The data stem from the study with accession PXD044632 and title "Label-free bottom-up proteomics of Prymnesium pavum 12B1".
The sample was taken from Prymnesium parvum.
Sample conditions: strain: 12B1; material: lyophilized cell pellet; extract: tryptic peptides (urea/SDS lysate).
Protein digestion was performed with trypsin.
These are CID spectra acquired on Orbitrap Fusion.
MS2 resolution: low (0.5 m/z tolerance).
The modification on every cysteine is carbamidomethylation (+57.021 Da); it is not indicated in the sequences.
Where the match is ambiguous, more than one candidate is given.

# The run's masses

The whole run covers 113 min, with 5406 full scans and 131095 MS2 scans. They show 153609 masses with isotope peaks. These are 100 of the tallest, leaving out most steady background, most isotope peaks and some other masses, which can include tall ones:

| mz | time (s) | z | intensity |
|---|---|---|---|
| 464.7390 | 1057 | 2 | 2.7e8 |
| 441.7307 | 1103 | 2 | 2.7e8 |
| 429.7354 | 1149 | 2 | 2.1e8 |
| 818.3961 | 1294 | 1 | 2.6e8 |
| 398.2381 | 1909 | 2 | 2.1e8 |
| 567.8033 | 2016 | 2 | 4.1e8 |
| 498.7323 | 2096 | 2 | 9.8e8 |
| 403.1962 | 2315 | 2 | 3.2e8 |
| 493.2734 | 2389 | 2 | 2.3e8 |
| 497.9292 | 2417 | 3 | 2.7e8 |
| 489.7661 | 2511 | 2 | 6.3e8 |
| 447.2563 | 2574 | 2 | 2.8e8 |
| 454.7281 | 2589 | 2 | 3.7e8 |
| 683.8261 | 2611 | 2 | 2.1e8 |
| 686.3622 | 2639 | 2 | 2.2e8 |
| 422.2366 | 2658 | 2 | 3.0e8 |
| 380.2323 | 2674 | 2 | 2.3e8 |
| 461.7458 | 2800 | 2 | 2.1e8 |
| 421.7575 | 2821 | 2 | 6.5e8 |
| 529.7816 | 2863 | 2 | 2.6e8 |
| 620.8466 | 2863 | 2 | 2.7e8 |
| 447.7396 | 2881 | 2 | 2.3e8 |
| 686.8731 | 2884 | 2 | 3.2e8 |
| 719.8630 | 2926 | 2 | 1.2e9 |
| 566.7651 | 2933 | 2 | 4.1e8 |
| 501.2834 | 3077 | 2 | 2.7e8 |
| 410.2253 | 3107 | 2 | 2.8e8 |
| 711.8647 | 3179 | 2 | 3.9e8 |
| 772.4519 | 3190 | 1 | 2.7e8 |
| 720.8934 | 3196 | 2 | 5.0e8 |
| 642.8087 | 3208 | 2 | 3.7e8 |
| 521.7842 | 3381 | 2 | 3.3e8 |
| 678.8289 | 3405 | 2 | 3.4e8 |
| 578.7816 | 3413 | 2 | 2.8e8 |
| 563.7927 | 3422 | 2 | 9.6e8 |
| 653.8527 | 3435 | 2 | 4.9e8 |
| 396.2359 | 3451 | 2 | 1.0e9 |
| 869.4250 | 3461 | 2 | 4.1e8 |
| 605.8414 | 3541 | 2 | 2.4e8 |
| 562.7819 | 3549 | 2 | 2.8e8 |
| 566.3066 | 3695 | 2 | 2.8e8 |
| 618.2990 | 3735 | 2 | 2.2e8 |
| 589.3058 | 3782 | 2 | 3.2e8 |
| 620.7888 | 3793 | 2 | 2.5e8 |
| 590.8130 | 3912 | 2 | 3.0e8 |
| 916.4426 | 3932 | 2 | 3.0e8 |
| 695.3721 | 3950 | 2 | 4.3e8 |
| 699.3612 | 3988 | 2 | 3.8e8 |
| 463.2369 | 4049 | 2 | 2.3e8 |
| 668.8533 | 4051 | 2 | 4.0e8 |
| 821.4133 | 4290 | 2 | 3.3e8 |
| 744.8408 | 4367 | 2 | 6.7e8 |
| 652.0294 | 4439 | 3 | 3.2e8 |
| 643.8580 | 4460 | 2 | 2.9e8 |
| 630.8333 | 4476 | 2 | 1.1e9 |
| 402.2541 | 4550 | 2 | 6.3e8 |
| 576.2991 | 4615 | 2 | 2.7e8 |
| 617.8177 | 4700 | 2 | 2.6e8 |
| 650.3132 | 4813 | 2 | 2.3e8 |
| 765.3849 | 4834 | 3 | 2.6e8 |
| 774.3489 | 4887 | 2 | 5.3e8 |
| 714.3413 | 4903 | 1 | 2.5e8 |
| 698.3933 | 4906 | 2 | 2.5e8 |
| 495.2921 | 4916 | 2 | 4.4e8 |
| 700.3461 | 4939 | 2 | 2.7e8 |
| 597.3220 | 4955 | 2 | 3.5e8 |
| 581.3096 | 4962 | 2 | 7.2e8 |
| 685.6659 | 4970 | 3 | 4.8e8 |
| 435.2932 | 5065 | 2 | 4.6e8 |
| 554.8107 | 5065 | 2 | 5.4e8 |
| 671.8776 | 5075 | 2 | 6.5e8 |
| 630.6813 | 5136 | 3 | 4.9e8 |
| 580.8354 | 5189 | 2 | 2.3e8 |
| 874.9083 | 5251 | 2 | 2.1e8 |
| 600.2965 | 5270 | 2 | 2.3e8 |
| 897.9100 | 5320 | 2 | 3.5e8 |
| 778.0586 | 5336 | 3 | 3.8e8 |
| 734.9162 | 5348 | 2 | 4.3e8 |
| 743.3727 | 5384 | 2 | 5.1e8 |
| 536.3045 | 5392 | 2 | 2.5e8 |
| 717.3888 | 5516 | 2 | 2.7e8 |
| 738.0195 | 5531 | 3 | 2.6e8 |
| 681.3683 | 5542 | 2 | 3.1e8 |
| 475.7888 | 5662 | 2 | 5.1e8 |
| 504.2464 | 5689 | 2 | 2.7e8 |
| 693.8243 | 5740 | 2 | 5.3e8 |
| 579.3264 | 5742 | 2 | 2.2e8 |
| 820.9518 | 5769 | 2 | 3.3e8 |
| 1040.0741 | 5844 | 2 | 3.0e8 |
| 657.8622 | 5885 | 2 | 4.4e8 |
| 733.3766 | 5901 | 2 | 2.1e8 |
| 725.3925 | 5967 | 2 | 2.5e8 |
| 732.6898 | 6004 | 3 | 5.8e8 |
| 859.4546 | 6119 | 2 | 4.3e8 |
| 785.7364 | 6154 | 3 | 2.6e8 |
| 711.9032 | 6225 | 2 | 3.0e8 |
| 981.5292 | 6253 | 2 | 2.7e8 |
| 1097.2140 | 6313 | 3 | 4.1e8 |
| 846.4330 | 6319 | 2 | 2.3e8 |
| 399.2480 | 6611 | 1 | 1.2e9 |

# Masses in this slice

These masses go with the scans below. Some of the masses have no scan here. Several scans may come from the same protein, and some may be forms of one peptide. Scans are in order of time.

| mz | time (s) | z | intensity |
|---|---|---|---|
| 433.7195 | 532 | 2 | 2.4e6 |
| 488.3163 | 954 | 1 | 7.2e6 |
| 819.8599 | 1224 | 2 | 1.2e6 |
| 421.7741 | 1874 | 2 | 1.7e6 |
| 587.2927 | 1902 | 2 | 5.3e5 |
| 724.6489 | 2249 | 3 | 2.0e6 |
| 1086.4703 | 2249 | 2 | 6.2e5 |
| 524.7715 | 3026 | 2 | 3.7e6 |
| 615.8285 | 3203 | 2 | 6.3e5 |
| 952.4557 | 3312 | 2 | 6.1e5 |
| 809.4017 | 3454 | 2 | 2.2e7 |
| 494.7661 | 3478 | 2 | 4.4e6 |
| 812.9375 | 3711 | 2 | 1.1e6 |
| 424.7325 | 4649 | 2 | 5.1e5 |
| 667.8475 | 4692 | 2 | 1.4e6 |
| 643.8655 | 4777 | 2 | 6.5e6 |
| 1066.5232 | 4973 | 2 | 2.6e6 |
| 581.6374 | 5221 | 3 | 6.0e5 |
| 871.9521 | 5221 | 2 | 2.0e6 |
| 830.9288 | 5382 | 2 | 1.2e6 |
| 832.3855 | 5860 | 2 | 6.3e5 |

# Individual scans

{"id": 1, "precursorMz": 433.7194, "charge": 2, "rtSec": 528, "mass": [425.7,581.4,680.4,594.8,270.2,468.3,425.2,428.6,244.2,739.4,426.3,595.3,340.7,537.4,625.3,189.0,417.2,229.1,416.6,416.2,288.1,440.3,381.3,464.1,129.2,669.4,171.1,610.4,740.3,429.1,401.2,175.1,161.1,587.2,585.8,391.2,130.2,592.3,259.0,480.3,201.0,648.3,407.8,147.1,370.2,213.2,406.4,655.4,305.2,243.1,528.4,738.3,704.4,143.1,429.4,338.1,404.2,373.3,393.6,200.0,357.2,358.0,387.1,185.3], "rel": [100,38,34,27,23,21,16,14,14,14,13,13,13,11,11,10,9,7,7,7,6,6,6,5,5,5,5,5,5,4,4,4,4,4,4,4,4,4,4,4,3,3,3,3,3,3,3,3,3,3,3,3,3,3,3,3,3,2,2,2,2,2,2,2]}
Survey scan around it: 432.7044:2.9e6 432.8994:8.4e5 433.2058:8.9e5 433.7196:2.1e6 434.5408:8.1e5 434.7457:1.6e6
Best hit: unidentified

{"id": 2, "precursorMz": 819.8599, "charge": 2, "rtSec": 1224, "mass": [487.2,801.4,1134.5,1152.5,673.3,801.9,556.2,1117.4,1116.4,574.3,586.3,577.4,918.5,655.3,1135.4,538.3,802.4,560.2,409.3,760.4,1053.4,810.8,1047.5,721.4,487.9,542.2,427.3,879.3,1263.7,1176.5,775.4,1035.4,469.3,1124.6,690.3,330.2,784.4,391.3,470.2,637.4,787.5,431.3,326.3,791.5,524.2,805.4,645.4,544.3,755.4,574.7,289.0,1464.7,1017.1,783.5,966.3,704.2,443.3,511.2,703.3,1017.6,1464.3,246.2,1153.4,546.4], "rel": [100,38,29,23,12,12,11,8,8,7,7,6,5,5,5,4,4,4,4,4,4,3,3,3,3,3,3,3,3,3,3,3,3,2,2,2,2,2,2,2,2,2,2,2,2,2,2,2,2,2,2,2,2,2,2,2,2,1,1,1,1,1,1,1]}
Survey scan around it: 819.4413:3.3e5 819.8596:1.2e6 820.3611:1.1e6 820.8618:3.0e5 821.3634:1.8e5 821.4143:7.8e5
Best hit: SNSSSEETGSSVPSQR - 99%
Peak labels:
m/z 409.3: y8++
m/z 469.3: y4-H2O+
m/z 487.2: y4+
m/z 574.3: b6-H2O+
m/z 586.3: y5+
m/z 655.3: y6-H2O+
m/z 673.3: y6+
m/z 703.3: b7-H2O+
m/z 760.4: y7+
m/z 810.8: precursor-H2O++
m/z 879.3: b9+
m/z 918.5: y9+
m/z 1035.4: b11-H2O+
m/z 1047.5: y10+
m/z 1053.4: b11+
m/z 1134.5: b12-H2O+
m/z 1152.5: b12+
m/z 1153.4: b12+ M+1
m/z 1176.5: y11+
m/z 1263.7: y12+

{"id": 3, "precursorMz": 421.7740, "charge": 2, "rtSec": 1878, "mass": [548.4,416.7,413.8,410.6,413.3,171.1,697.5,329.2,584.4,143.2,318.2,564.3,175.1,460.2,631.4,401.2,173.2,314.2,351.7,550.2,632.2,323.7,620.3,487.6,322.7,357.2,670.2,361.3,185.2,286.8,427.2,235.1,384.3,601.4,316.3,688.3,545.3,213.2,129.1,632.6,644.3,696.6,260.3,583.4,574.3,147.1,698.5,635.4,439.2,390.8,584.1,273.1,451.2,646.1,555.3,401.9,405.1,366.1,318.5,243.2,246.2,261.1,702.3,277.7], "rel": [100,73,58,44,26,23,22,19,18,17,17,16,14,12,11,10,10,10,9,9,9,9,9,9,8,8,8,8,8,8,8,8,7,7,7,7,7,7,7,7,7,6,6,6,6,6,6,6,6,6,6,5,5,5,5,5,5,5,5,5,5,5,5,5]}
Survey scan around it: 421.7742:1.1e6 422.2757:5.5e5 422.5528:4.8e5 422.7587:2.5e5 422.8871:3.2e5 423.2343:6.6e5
Best hit: ELLARIK - 35% / ELLRALK - 35%
Peak labels (best match):
m/z 129.1: y1-H2O+
m/z 147.1: y1+
m/z 260.3: y2+
m/z 357.2: y6++
m/z 427.2: b4+

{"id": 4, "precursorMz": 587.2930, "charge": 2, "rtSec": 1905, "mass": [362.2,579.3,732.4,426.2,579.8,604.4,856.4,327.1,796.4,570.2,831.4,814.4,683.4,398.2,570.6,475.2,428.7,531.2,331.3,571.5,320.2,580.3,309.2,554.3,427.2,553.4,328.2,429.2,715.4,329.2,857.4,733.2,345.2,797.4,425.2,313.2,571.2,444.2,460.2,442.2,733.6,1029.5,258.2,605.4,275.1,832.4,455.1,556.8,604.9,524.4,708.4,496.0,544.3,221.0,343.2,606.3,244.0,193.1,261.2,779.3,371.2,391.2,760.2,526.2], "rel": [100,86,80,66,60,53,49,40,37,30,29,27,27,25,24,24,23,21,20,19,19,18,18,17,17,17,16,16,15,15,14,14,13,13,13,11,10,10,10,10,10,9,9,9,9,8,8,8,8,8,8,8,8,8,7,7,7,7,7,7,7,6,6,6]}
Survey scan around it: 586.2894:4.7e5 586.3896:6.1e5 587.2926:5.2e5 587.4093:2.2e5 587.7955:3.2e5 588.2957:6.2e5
Best hit: no peptide assigned

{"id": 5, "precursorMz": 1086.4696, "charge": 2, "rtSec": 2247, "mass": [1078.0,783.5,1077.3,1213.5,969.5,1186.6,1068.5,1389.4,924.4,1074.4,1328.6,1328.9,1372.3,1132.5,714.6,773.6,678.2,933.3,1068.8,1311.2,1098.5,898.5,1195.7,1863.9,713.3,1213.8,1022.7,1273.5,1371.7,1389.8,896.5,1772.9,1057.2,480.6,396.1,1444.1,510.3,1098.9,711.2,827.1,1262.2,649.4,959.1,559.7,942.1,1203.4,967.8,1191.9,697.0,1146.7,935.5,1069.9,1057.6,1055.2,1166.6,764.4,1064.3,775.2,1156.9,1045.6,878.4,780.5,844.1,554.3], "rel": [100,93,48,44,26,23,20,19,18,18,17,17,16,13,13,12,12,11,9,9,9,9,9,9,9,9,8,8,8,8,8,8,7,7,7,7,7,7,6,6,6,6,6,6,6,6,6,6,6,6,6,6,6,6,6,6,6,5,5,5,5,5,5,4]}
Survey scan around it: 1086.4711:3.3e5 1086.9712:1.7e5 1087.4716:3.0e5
Best hit: QRDEAEDDDEADAPVAAAQR - 99%
Peak labels:
m/z 711.2: b6-H2O+
m/z 783.5: y8+
m/z 898.5: y9+
m/z 969.5: y10+
m/z 1022.7: y19++
m/z 1074.4: b9+
m/z 1078.0: precursor-H2O++
m/z 1098.5: y11+
m/z 1186.6: b10-NH3+
m/z 1195.7: y12-H2O+
m/z 1203.4: b10+
m/z 1213.5: y12+
m/z 1328.6: y13+
m/z 1372.3: b12-NH3+
m/z 1389.4: b12+
m/z 1772.9: y17+

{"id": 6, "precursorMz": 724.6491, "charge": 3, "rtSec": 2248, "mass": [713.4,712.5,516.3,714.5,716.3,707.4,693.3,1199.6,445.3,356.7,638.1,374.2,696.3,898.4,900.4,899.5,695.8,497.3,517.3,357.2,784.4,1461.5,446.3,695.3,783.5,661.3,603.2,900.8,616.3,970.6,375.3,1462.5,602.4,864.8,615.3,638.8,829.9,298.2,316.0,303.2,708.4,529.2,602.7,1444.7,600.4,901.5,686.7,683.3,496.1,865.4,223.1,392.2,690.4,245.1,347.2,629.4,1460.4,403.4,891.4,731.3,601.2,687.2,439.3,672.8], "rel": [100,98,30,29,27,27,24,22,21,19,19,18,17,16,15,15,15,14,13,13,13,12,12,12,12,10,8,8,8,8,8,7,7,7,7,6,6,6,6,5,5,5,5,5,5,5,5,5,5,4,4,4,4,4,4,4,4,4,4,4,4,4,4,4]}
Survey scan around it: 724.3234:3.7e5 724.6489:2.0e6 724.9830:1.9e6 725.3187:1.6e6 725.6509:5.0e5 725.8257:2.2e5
Best hit: QRDEAEDDDEADAPVAAAQR - 99%
Peak labels:
m/z 223.1: y4++
m/z 303.2: y2+
m/z 357.2: y3-NH3+
m/z 374.2: y3+
m/z 392.2: y8++
m/z 445.3: y4+
m/z 516.3: y5+
m/z 517.3: y5+ M+1
m/z 529.2: b4+
m/z 600.4: b5+
m/z 602.4: b10++
m/z 615.3: y6+
m/z 638.1: b11++
m/z 695.3: b12++
m/z 712.5: y7+
m/z 713.4: y14-H2O++
m/z 783.5: y8+
m/z 898.4: y9+
m/z 1460.4: b13+

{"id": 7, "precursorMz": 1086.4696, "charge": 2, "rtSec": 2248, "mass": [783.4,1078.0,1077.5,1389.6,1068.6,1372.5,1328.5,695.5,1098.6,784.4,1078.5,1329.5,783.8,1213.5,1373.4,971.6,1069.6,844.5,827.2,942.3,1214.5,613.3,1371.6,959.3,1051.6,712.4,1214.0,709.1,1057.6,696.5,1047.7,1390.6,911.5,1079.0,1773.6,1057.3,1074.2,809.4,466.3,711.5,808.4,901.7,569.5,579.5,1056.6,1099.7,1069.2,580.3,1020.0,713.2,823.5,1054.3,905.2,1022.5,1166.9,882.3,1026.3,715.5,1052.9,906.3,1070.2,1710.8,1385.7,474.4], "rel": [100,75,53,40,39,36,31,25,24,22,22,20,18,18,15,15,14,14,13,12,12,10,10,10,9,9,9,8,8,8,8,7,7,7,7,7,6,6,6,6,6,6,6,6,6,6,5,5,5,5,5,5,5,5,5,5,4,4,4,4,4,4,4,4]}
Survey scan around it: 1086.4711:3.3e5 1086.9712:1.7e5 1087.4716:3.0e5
Same precursor as scan 5 and at about the same time. The peaks in common include that scan's b12+, y8+, y11+, y12+, y13+ and y19++.
Best hit: QRDEAEDDDEADAPVAAAQR - 90%
Peak labels:
m/z 695.5: y7-NH3+ or b12++
m/z 711.5: b6-H2O+
m/z 712.4: y7+ or b6-NH3+
m/z 783.4: y8+
m/z 827.2: b7-NH3+
m/z 844.5: b7+
m/z 942.3: b8-NH3+
m/z 959.3: b8+
m/z 1022.5: y19++
m/z 1057.6: b9-NH3+
m/z 1077.5: precursor-H2O++
m/z 1098.6: y11+
m/z 1099.7: y11+ M+1
m/z 1213.5: y12+
m/z 1328.5: y13+
m/z 1329.5: y13+ M+1
m/z 1371.6: b12-H2O+
m/z 1372.5: b12-NH3+
m/z 1373.4: b12-NH3+ M+1
m/z 1389.6: b12+
m/z 1390.6: b12+ M+1
m/z 1710.8: b16-NH3+

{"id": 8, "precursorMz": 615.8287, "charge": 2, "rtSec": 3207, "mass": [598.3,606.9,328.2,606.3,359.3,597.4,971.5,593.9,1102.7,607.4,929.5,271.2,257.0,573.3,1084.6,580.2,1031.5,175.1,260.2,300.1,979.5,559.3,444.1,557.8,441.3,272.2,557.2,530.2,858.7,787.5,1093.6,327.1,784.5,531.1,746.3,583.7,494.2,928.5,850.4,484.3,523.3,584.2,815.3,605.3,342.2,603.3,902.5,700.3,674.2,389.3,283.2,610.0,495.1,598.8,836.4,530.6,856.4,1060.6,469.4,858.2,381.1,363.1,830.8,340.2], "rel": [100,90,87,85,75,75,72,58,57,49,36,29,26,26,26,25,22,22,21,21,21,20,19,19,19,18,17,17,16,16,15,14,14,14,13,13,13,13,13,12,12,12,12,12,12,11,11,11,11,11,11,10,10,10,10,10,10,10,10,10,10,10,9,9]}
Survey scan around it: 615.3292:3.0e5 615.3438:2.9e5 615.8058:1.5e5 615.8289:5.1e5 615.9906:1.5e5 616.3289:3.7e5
Best hit: KAEDDDLALIK - 99%
Peak labels:
m/z 260.2: y2+
m/z 444.1: b4+
m/z 559.3: b5+
m/z 606.9: precursor-H2O++
m/z 674.2: b6+
m/z 787.5: y7+
m/z 902.5: y8+
m/z 971.5: b9+
m/z 1031.5: y9+
m/z 1084.6: b10+
m/z 1102.7: y10+

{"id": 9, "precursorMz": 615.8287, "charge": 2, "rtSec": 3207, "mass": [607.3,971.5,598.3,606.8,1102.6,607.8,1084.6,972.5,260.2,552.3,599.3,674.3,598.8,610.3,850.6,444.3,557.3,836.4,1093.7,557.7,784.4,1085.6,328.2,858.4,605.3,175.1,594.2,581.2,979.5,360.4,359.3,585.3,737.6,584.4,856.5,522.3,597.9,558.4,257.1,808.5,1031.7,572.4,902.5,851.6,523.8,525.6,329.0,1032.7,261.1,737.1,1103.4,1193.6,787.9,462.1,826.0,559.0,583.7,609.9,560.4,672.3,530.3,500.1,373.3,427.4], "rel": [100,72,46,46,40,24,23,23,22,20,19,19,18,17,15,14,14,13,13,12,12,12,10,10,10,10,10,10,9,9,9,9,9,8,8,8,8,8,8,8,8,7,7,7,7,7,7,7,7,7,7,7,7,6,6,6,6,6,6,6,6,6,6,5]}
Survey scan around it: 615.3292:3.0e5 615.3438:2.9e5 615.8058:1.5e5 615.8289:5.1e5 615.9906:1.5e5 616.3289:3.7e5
The same precursor as scan 8 and at about the same time. The peaks in common include scan 8's b6+, b9+, b10+, y2+, y8+, y9+ and y10+.
Best hit: KAEDDDLALIK - 99%
Peak labels:
m/z 260.2: y2+
m/z 373.3: y3+
m/z 427.4: y4-NH3+
m/z 444.3: y4+ or b4+
m/z 557.3: y5+
m/z 607.3: precursor-H2O++
m/z 672.3: y6+
m/z 674.3: b6+
m/z 858.4: b8+
m/z 902.5: y8+
m/z 971.5: b9+
m/z 972.5: b9+ M+1
m/z 1031.7: y9+
m/z 1084.6: b10+
m/z 1102.6: y10+
m/z 1103.4: y10+ M+1

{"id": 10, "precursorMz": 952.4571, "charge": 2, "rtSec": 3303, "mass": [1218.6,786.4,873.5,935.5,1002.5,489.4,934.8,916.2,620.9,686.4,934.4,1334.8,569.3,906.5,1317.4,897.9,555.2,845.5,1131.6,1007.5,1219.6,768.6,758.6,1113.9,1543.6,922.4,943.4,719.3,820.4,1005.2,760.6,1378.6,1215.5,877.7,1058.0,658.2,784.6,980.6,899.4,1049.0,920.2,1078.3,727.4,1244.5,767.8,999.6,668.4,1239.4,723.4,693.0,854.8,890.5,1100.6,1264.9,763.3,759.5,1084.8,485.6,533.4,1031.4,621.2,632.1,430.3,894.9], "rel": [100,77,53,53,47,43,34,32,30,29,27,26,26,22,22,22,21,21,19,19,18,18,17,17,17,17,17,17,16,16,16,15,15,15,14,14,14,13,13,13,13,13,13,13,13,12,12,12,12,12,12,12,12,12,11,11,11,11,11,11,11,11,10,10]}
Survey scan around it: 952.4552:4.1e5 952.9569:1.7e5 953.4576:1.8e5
Best hit: LTEGGEVSEESPAETQIK - 99%
Peak labels:
m/z 430.3: a5+
m/z 489.4: y4+
m/z 569.3: b6-H2O+
m/z 668.4: b7-H2O+
m/z 686.4: b7+
m/z 786.4: y7+
m/z 845.5: y16++
m/z 873.5: y8+
m/z 943.4: precursor-H2O++
m/z 1002.5: y9+
m/z 1031.4: b10+
m/z 1131.6: y10+
m/z 1215.5: b12+
m/z 1218.6: y11+
m/z 1219.6: y11+ M+1

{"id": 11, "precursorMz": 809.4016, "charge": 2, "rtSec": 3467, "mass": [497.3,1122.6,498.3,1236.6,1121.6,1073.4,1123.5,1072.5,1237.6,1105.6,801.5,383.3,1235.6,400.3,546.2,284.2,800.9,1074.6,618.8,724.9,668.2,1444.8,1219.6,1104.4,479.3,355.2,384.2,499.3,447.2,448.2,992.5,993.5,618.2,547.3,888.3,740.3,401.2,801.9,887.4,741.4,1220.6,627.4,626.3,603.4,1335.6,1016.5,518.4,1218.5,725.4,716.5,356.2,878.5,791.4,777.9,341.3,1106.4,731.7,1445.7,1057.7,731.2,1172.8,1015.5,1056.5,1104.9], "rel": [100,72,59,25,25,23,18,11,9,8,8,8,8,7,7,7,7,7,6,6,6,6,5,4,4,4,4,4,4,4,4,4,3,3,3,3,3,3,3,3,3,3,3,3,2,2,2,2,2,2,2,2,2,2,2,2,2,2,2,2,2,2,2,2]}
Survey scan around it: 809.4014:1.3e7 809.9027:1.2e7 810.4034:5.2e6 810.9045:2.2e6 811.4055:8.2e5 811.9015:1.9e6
Best hit: no peptide assigned

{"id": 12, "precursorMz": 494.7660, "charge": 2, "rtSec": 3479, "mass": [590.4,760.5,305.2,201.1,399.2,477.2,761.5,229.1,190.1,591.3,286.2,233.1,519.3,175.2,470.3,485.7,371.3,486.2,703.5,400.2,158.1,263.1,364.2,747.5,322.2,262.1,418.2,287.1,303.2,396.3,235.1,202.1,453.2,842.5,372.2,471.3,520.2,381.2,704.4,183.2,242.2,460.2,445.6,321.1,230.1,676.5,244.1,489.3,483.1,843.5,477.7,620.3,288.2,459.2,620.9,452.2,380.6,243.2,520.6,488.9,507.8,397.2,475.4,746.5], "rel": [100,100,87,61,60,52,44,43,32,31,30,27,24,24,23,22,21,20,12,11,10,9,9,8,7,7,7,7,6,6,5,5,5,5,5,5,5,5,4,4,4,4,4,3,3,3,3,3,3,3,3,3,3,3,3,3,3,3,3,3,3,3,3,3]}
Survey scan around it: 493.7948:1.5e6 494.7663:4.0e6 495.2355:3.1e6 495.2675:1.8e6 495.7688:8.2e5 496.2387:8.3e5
Best hit: DLGLATDGVK - 99%
Peak labels:
m/z 201.1: a2+
m/z 229.1: b2+
m/z 286.2: b3+
m/z 303.2: y3+
m/z 371.3: a4+
m/z 381.2: b4-H2O+
m/z 399.2: b4+
m/z 418.2: y4+
m/z 452.2: b5-H2O+
m/z 470.3: b5+
m/z 471.3: b5+ M+1
m/z 485.7: precursor-H2O++
m/z 519.3: y5+
m/z 520.2: y5+ M+1
m/z 590.4: y6+
m/z 591.3: y6+ M+1
m/z 703.5: y7+
m/z 704.4: y7+ M+1
m/z 760.5: y8+
m/z 761.5: y8+ M+1
m/z 842.5: b9+
m/z 843.5: b9+ M+1

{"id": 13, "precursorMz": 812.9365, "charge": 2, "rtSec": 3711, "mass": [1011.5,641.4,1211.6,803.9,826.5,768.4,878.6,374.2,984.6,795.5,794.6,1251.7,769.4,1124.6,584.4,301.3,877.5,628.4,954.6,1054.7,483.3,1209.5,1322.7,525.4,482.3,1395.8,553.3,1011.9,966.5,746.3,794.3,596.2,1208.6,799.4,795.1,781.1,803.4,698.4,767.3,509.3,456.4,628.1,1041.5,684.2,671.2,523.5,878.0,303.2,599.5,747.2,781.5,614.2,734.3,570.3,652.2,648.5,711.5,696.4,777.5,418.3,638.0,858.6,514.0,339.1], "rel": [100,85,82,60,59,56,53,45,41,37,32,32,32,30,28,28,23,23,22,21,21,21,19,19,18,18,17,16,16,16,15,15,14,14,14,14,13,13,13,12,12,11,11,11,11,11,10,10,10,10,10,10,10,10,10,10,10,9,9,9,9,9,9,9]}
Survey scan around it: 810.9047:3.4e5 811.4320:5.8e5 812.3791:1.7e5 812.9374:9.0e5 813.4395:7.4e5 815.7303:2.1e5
Best hit: TQAISLGQGQGPIAQR - 99%
Peak labels:
m/z 301.3: b3+
m/z 303.2: y2+
m/z 374.2: y3+
m/z 483.3: b5-H2O+
m/z 584.4: y5+
m/z 614.2: b6+
m/z 641.4: y6+
m/z 698.4: y14++
m/z 781.5: b8-H2O+
m/z 799.4: b8+
m/z 803.9: precursor-H2O++
m/z 826.5: y8+
m/z 954.6: y9+
m/z 966.5: b10-H2O+
m/z 984.6: b10+
m/z 1011.5: y10+
m/z 1041.5: b11+
m/z 1124.6: y11+
m/z 1211.6: y12+
m/z 1251.7: b13+
m/z 1322.7: b14+
m/z 1395.8: y14+

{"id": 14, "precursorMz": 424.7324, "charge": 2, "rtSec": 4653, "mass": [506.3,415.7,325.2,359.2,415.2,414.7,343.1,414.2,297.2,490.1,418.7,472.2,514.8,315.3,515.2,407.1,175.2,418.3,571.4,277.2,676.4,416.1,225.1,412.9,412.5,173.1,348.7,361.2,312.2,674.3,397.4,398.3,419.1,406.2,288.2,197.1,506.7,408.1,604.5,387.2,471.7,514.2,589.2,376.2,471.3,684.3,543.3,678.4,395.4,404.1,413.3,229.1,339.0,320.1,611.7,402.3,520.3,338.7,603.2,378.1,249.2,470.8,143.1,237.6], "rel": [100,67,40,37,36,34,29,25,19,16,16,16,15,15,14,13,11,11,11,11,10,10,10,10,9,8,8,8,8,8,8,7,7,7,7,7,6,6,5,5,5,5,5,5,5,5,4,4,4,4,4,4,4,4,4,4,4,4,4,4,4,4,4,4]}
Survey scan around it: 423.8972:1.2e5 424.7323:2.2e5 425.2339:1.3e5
Best hit: GDGLFALR - 75%
Peak labels:
m/z 173.1: b2+
m/z 175.2: y1+
m/z 288.2: y2+
m/z 325.2: b4-H2O+
m/z 343.1: b4+
m/z 359.2: y3+
m/z 415.7: precursor-H2O++
m/z 472.2: b5-H2O+
m/z 490.1: b5+
m/z 506.3: y4+
m/z 543.3: b6-H2O+
m/z 674.3: b7+
m/z 676.4: y6+

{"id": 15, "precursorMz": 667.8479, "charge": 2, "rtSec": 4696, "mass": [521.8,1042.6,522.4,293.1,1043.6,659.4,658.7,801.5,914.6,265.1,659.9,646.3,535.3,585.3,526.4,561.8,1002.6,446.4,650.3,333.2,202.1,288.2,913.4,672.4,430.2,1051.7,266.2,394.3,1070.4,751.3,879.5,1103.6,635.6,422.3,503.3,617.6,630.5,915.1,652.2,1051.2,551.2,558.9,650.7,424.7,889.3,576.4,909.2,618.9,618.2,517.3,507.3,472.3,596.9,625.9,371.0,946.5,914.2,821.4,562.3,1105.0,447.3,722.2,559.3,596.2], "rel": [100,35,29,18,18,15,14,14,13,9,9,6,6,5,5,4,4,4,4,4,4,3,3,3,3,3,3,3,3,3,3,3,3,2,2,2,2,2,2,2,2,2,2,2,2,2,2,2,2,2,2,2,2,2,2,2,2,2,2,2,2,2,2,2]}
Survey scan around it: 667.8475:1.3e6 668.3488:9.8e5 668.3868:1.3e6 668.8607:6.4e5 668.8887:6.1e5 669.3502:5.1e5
Best hit: YEPGSEILLTGR - 99%
Peak labels:
m/z 265.1: a2+
m/z 293.1: b2+
m/z 333.2: y3+
m/z 446.4: y4+
m/z 521.8: y10++
m/z 559.3: y5+
m/z 658.7: precursor-H2O++
m/z 672.4: y6+
m/z 801.5: y7+
m/z 1002.6: b9+
m/z 1042.6: y10+
m/z 1043.6: y10+ M+1
m/z 1103.6: b10+

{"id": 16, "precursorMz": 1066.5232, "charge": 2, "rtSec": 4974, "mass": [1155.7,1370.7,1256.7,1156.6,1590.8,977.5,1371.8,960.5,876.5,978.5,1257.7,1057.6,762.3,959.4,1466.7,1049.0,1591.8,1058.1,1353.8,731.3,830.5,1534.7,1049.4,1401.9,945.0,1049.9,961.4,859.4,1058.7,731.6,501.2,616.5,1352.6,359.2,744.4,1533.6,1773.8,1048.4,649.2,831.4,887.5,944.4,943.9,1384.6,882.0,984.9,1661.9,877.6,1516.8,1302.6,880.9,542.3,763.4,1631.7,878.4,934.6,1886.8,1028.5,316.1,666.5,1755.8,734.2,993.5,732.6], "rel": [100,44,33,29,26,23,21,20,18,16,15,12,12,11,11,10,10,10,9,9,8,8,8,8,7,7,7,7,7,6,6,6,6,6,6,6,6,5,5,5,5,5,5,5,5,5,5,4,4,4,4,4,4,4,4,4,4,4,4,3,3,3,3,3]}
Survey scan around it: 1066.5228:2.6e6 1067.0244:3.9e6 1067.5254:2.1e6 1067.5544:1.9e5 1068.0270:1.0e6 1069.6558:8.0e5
Best hit: LLDEAGYNTPNNVDDAALVK - 99%
Peak labels:
m/z 359.2: y3+
m/z 542.3: b5+
m/z 616.5: y6+
m/z 731.3: y7+
m/z 744.4: b7-H2O+
m/z 762.3: b7+
m/z 763.4: b7+ M+1
m/z 830.5: y8+
m/z 859.4: b8-NH3+
m/z 876.5: b8+
m/z 877.6: b8+ M+1
m/z 959.4: b9-H2O+
m/z 960.5: b9-NH3+
m/z 961.4: b9-NH3+ M+1
m/z 977.5: b9+
m/z 978.5: b9+ M+1
m/z 1057.6: precursor-H2O++
m/z 1155.7: y11+
m/z 1156.6: y11+ M+1
m/z 1256.7: y12+
m/z 1257.7: y12+ M+1
m/z 1302.6: b12+
m/z 1352.6: y13-H2O+
m/z 1353.8: y13-NH3+
m/z 1370.7: y13+
m/z 1371.8: y13+ M+1
m/z 1384.6: b13-NH3+
m/z 1590.8: y15+
m/z 1591.8: y15+ M+1
m/z 1631.7: b15+
m/z 1661.9: y16+
m/z 1755.8: b17-H2O+
m/z 1773.8: b17+
m/z 1886.8: b18+

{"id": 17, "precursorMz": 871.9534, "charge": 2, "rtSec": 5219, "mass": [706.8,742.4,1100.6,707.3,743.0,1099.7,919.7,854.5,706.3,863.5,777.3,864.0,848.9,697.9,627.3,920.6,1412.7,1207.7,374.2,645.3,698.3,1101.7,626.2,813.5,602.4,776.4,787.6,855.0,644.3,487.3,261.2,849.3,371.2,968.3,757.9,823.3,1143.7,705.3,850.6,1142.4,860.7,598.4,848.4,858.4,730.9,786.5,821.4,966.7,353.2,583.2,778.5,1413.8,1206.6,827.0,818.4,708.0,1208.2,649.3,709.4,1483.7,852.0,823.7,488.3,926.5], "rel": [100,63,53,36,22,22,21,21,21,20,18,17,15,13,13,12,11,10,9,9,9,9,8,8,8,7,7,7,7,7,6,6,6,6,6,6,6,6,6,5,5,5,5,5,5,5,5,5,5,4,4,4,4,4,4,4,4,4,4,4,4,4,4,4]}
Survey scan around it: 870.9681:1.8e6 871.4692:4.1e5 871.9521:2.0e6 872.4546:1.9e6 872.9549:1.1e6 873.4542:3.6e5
Best hit: IFAPNTPSEAIDLAQR - 90%
Peak labels:
m/z 261.2: b2+
m/z 374.2: y3+
m/z 487.3: y4+
m/z 602.4: y5+
m/z 626.2: b6-H2O+
m/z 627.3: b6-NH3+
m/z 644.3: b6+
m/z 698.3: y6-NH3+
m/z 706.8: y13++
m/z 786.5: y7+
m/z 1099.7: y10+
m/z 1412.7: a14+

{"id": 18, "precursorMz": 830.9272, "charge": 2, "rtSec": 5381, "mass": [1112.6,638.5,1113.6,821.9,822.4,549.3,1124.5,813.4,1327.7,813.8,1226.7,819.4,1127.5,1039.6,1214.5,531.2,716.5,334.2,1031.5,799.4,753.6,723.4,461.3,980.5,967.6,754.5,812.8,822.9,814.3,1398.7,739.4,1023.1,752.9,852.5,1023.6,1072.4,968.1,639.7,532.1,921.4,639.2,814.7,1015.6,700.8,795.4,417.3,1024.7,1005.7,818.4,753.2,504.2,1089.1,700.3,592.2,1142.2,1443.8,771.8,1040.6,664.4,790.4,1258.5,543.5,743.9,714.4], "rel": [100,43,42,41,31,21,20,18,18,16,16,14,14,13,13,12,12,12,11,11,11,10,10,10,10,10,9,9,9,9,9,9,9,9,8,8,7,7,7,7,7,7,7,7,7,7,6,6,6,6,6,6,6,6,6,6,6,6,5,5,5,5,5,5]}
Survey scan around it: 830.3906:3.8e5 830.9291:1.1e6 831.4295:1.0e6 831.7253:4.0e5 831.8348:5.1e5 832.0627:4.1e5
Best hit: AYVTNPDFDPPLIAK - 99%
Peak labels:
m/z 334.2: b3+
m/z 417.3: b4-H2O+
m/z 531.2: b5-H2O+
m/z 549.3: b5+
m/z 638.5: y6+
m/z 664.4: y12++
m/z 753.6: y7+
m/z 795.4: y14++
m/z 821.9: precursor-H2O++
m/z 1015.6: y9+
m/z 1023.6: b9+
m/z 1024.7: b9+ M+1
m/z 1112.6: y10+
m/z 1113.6: y10+ M+1
m/z 1226.7: y11+
m/z 1327.7: y12+
m/z 1443.8: b13+

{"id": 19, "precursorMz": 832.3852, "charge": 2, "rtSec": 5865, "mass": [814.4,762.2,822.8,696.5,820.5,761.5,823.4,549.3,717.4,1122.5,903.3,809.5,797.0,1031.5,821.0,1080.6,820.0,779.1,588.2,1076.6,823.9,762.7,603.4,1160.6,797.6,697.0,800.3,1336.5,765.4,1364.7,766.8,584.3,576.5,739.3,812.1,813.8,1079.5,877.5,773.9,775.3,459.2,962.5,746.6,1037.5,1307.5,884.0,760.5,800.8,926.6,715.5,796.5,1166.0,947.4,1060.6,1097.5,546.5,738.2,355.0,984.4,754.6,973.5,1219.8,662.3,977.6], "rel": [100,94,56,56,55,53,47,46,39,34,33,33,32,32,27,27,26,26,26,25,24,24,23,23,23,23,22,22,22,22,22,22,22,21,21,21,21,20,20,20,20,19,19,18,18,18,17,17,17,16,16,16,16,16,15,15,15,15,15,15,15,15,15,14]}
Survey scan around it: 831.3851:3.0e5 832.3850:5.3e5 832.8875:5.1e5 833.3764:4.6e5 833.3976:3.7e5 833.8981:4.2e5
Best hit: GEIGFEQWEEGLNR - 99%
Peak labels:
m/z 459.2: y4+
m/z 588.2: y5+
m/z 717.4: y6+
m/z 761.5: b7+
m/z 823.4: precursor-H2O++
m/z 903.3: y7+
m/z 947.4: b8+
m/z 1031.5: y8+
m/z 1076.6: b9+
m/z 1160.6: y9+
m/z 1307.5: y10+
m/z 1364.7: y11+

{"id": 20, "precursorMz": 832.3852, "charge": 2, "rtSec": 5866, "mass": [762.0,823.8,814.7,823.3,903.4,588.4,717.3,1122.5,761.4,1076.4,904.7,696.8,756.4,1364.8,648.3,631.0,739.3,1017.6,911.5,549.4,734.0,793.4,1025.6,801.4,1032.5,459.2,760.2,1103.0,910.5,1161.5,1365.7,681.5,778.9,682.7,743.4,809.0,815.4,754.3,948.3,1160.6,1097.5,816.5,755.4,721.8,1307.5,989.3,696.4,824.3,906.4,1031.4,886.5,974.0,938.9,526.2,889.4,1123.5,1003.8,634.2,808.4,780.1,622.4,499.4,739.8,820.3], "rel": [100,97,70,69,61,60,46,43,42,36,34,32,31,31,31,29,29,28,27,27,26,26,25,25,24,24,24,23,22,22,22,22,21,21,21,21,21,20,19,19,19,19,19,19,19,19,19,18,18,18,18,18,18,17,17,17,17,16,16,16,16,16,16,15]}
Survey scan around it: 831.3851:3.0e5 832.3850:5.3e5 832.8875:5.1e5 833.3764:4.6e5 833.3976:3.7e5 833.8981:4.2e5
Same precursor as scan 19 and at about the same time. Shared peaks include that scan's y4+, y5+, y6+, y7+, y8+, y9+, y10+ and y11+.
Best hit: GEIGFEQWEEGLNR - 99%
Peak labels:
m/z 459.2: y4+
m/z 588.4: y5+
m/z 717.3: y6+
m/z 739.3: y12++
m/z 743.4: b7-H2O+
m/z 761.4: b7+
m/z 823.8: precursor-H2O++
m/z 903.4: y7+
m/z 1031.4: y8+
m/z 1076.4: b9+
m/z 1160.6: y9+
m/z 1307.5: y10+
m/z 1364.8: y11+
m/z 1365.7: y11+ M+1

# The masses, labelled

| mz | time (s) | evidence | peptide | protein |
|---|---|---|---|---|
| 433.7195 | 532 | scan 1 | unlabelled | - |
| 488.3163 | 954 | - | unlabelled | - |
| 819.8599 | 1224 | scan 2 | SNSSSEETGSSVPSQR | Protein kinase domain-containing protein (A0AB34JIE0) |
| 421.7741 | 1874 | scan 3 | ELLARIK (only a guess) | Protein kinase domain-containing protein (A0AB34JIE0), if the peptide is right |
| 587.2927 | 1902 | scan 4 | unlabelled | - |
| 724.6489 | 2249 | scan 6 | QRDEAEDDDEADAPVAAAQR | SAP domain-containing protein (A0AB34IUX6) |
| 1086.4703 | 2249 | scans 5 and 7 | QRDEAEDDDEADAPVAAAQR | SAP domain-containing protein (A0AB34IUX6) |
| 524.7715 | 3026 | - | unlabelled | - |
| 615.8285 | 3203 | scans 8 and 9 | KAEDDDLALIK | Uncharacterized protein (A0AB34J587) |
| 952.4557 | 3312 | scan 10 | LTEGGEVSEESPAETQIK | Protein kinase domain-containing protein (A0AB34JIE0) |
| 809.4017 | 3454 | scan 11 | unlabelled | - |
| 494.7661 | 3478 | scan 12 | DLGLATDGVK | SAP domain-containing protein (A0AB34IUX6) |
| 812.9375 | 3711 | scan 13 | TQAISLGQGQGPIAQR | Uncharacterized protein (A0AB34J5F6) |
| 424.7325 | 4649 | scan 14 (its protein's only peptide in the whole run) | GDGLFALR (uncertain) | SET domain-containing protein (A0AB34KB89), if the peptide is right (rests on one peptide) |
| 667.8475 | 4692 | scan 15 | YEPGSEILLTGR | Uncharacterized protein (A0AB34J587) |
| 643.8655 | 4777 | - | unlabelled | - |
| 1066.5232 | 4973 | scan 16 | LLDEAGYNTPNNVDDAALVK | NAD(P)-binding domain-containing protein (A0AB34IUB5) |
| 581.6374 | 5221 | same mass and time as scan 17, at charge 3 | IFAPNTPSEAIDLAQR | Protein kinase domain-containing protein (A0AB34JIE0) |
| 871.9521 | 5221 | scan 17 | IFAPNTPSEAIDLAQR | Protein kinase domain-containing protein (A0AB34JIE0) |
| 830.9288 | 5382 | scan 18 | AYVTNPDFDPPLIAK | Uncharacterized protein (A0AB34J5F6) |
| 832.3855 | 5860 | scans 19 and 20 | GEIGFEQWEEGLNR | Protein kinase domain-containing protein (A0AB34JIE0) |

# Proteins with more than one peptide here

- Scans 2, 10, 17, 19 and 20: 4 peptides of Protein kinase domain-containing protein (AB1Y20_021331, A0AB34JIE0). These scans cover residues 276-291, 321-350 and 567-584 of its 587 residues. Scan 3 may belong here too.
- Scans 5, 6, 7 and 12: 2 peptides of SAP domain-containing protein (AB1Y20_007816, A0AB34IUX6). These scans cover residues 19-38 and 53-62 of its 174 residues.
- Scans 8, 9 and 15: 2 peptides of Uncharacterized protein (AB1Y20_005106, A0AB34J587). These scans cover residues 284-294 and 446-457 of its 469 residues.
- Scans 13 and 18: 2 peptides of Uncharacterized protein (AB1Y20_003683, A0AB34J5F6). These scans cover residues 2220-2234 and 2910-2925 of its 3481 residues.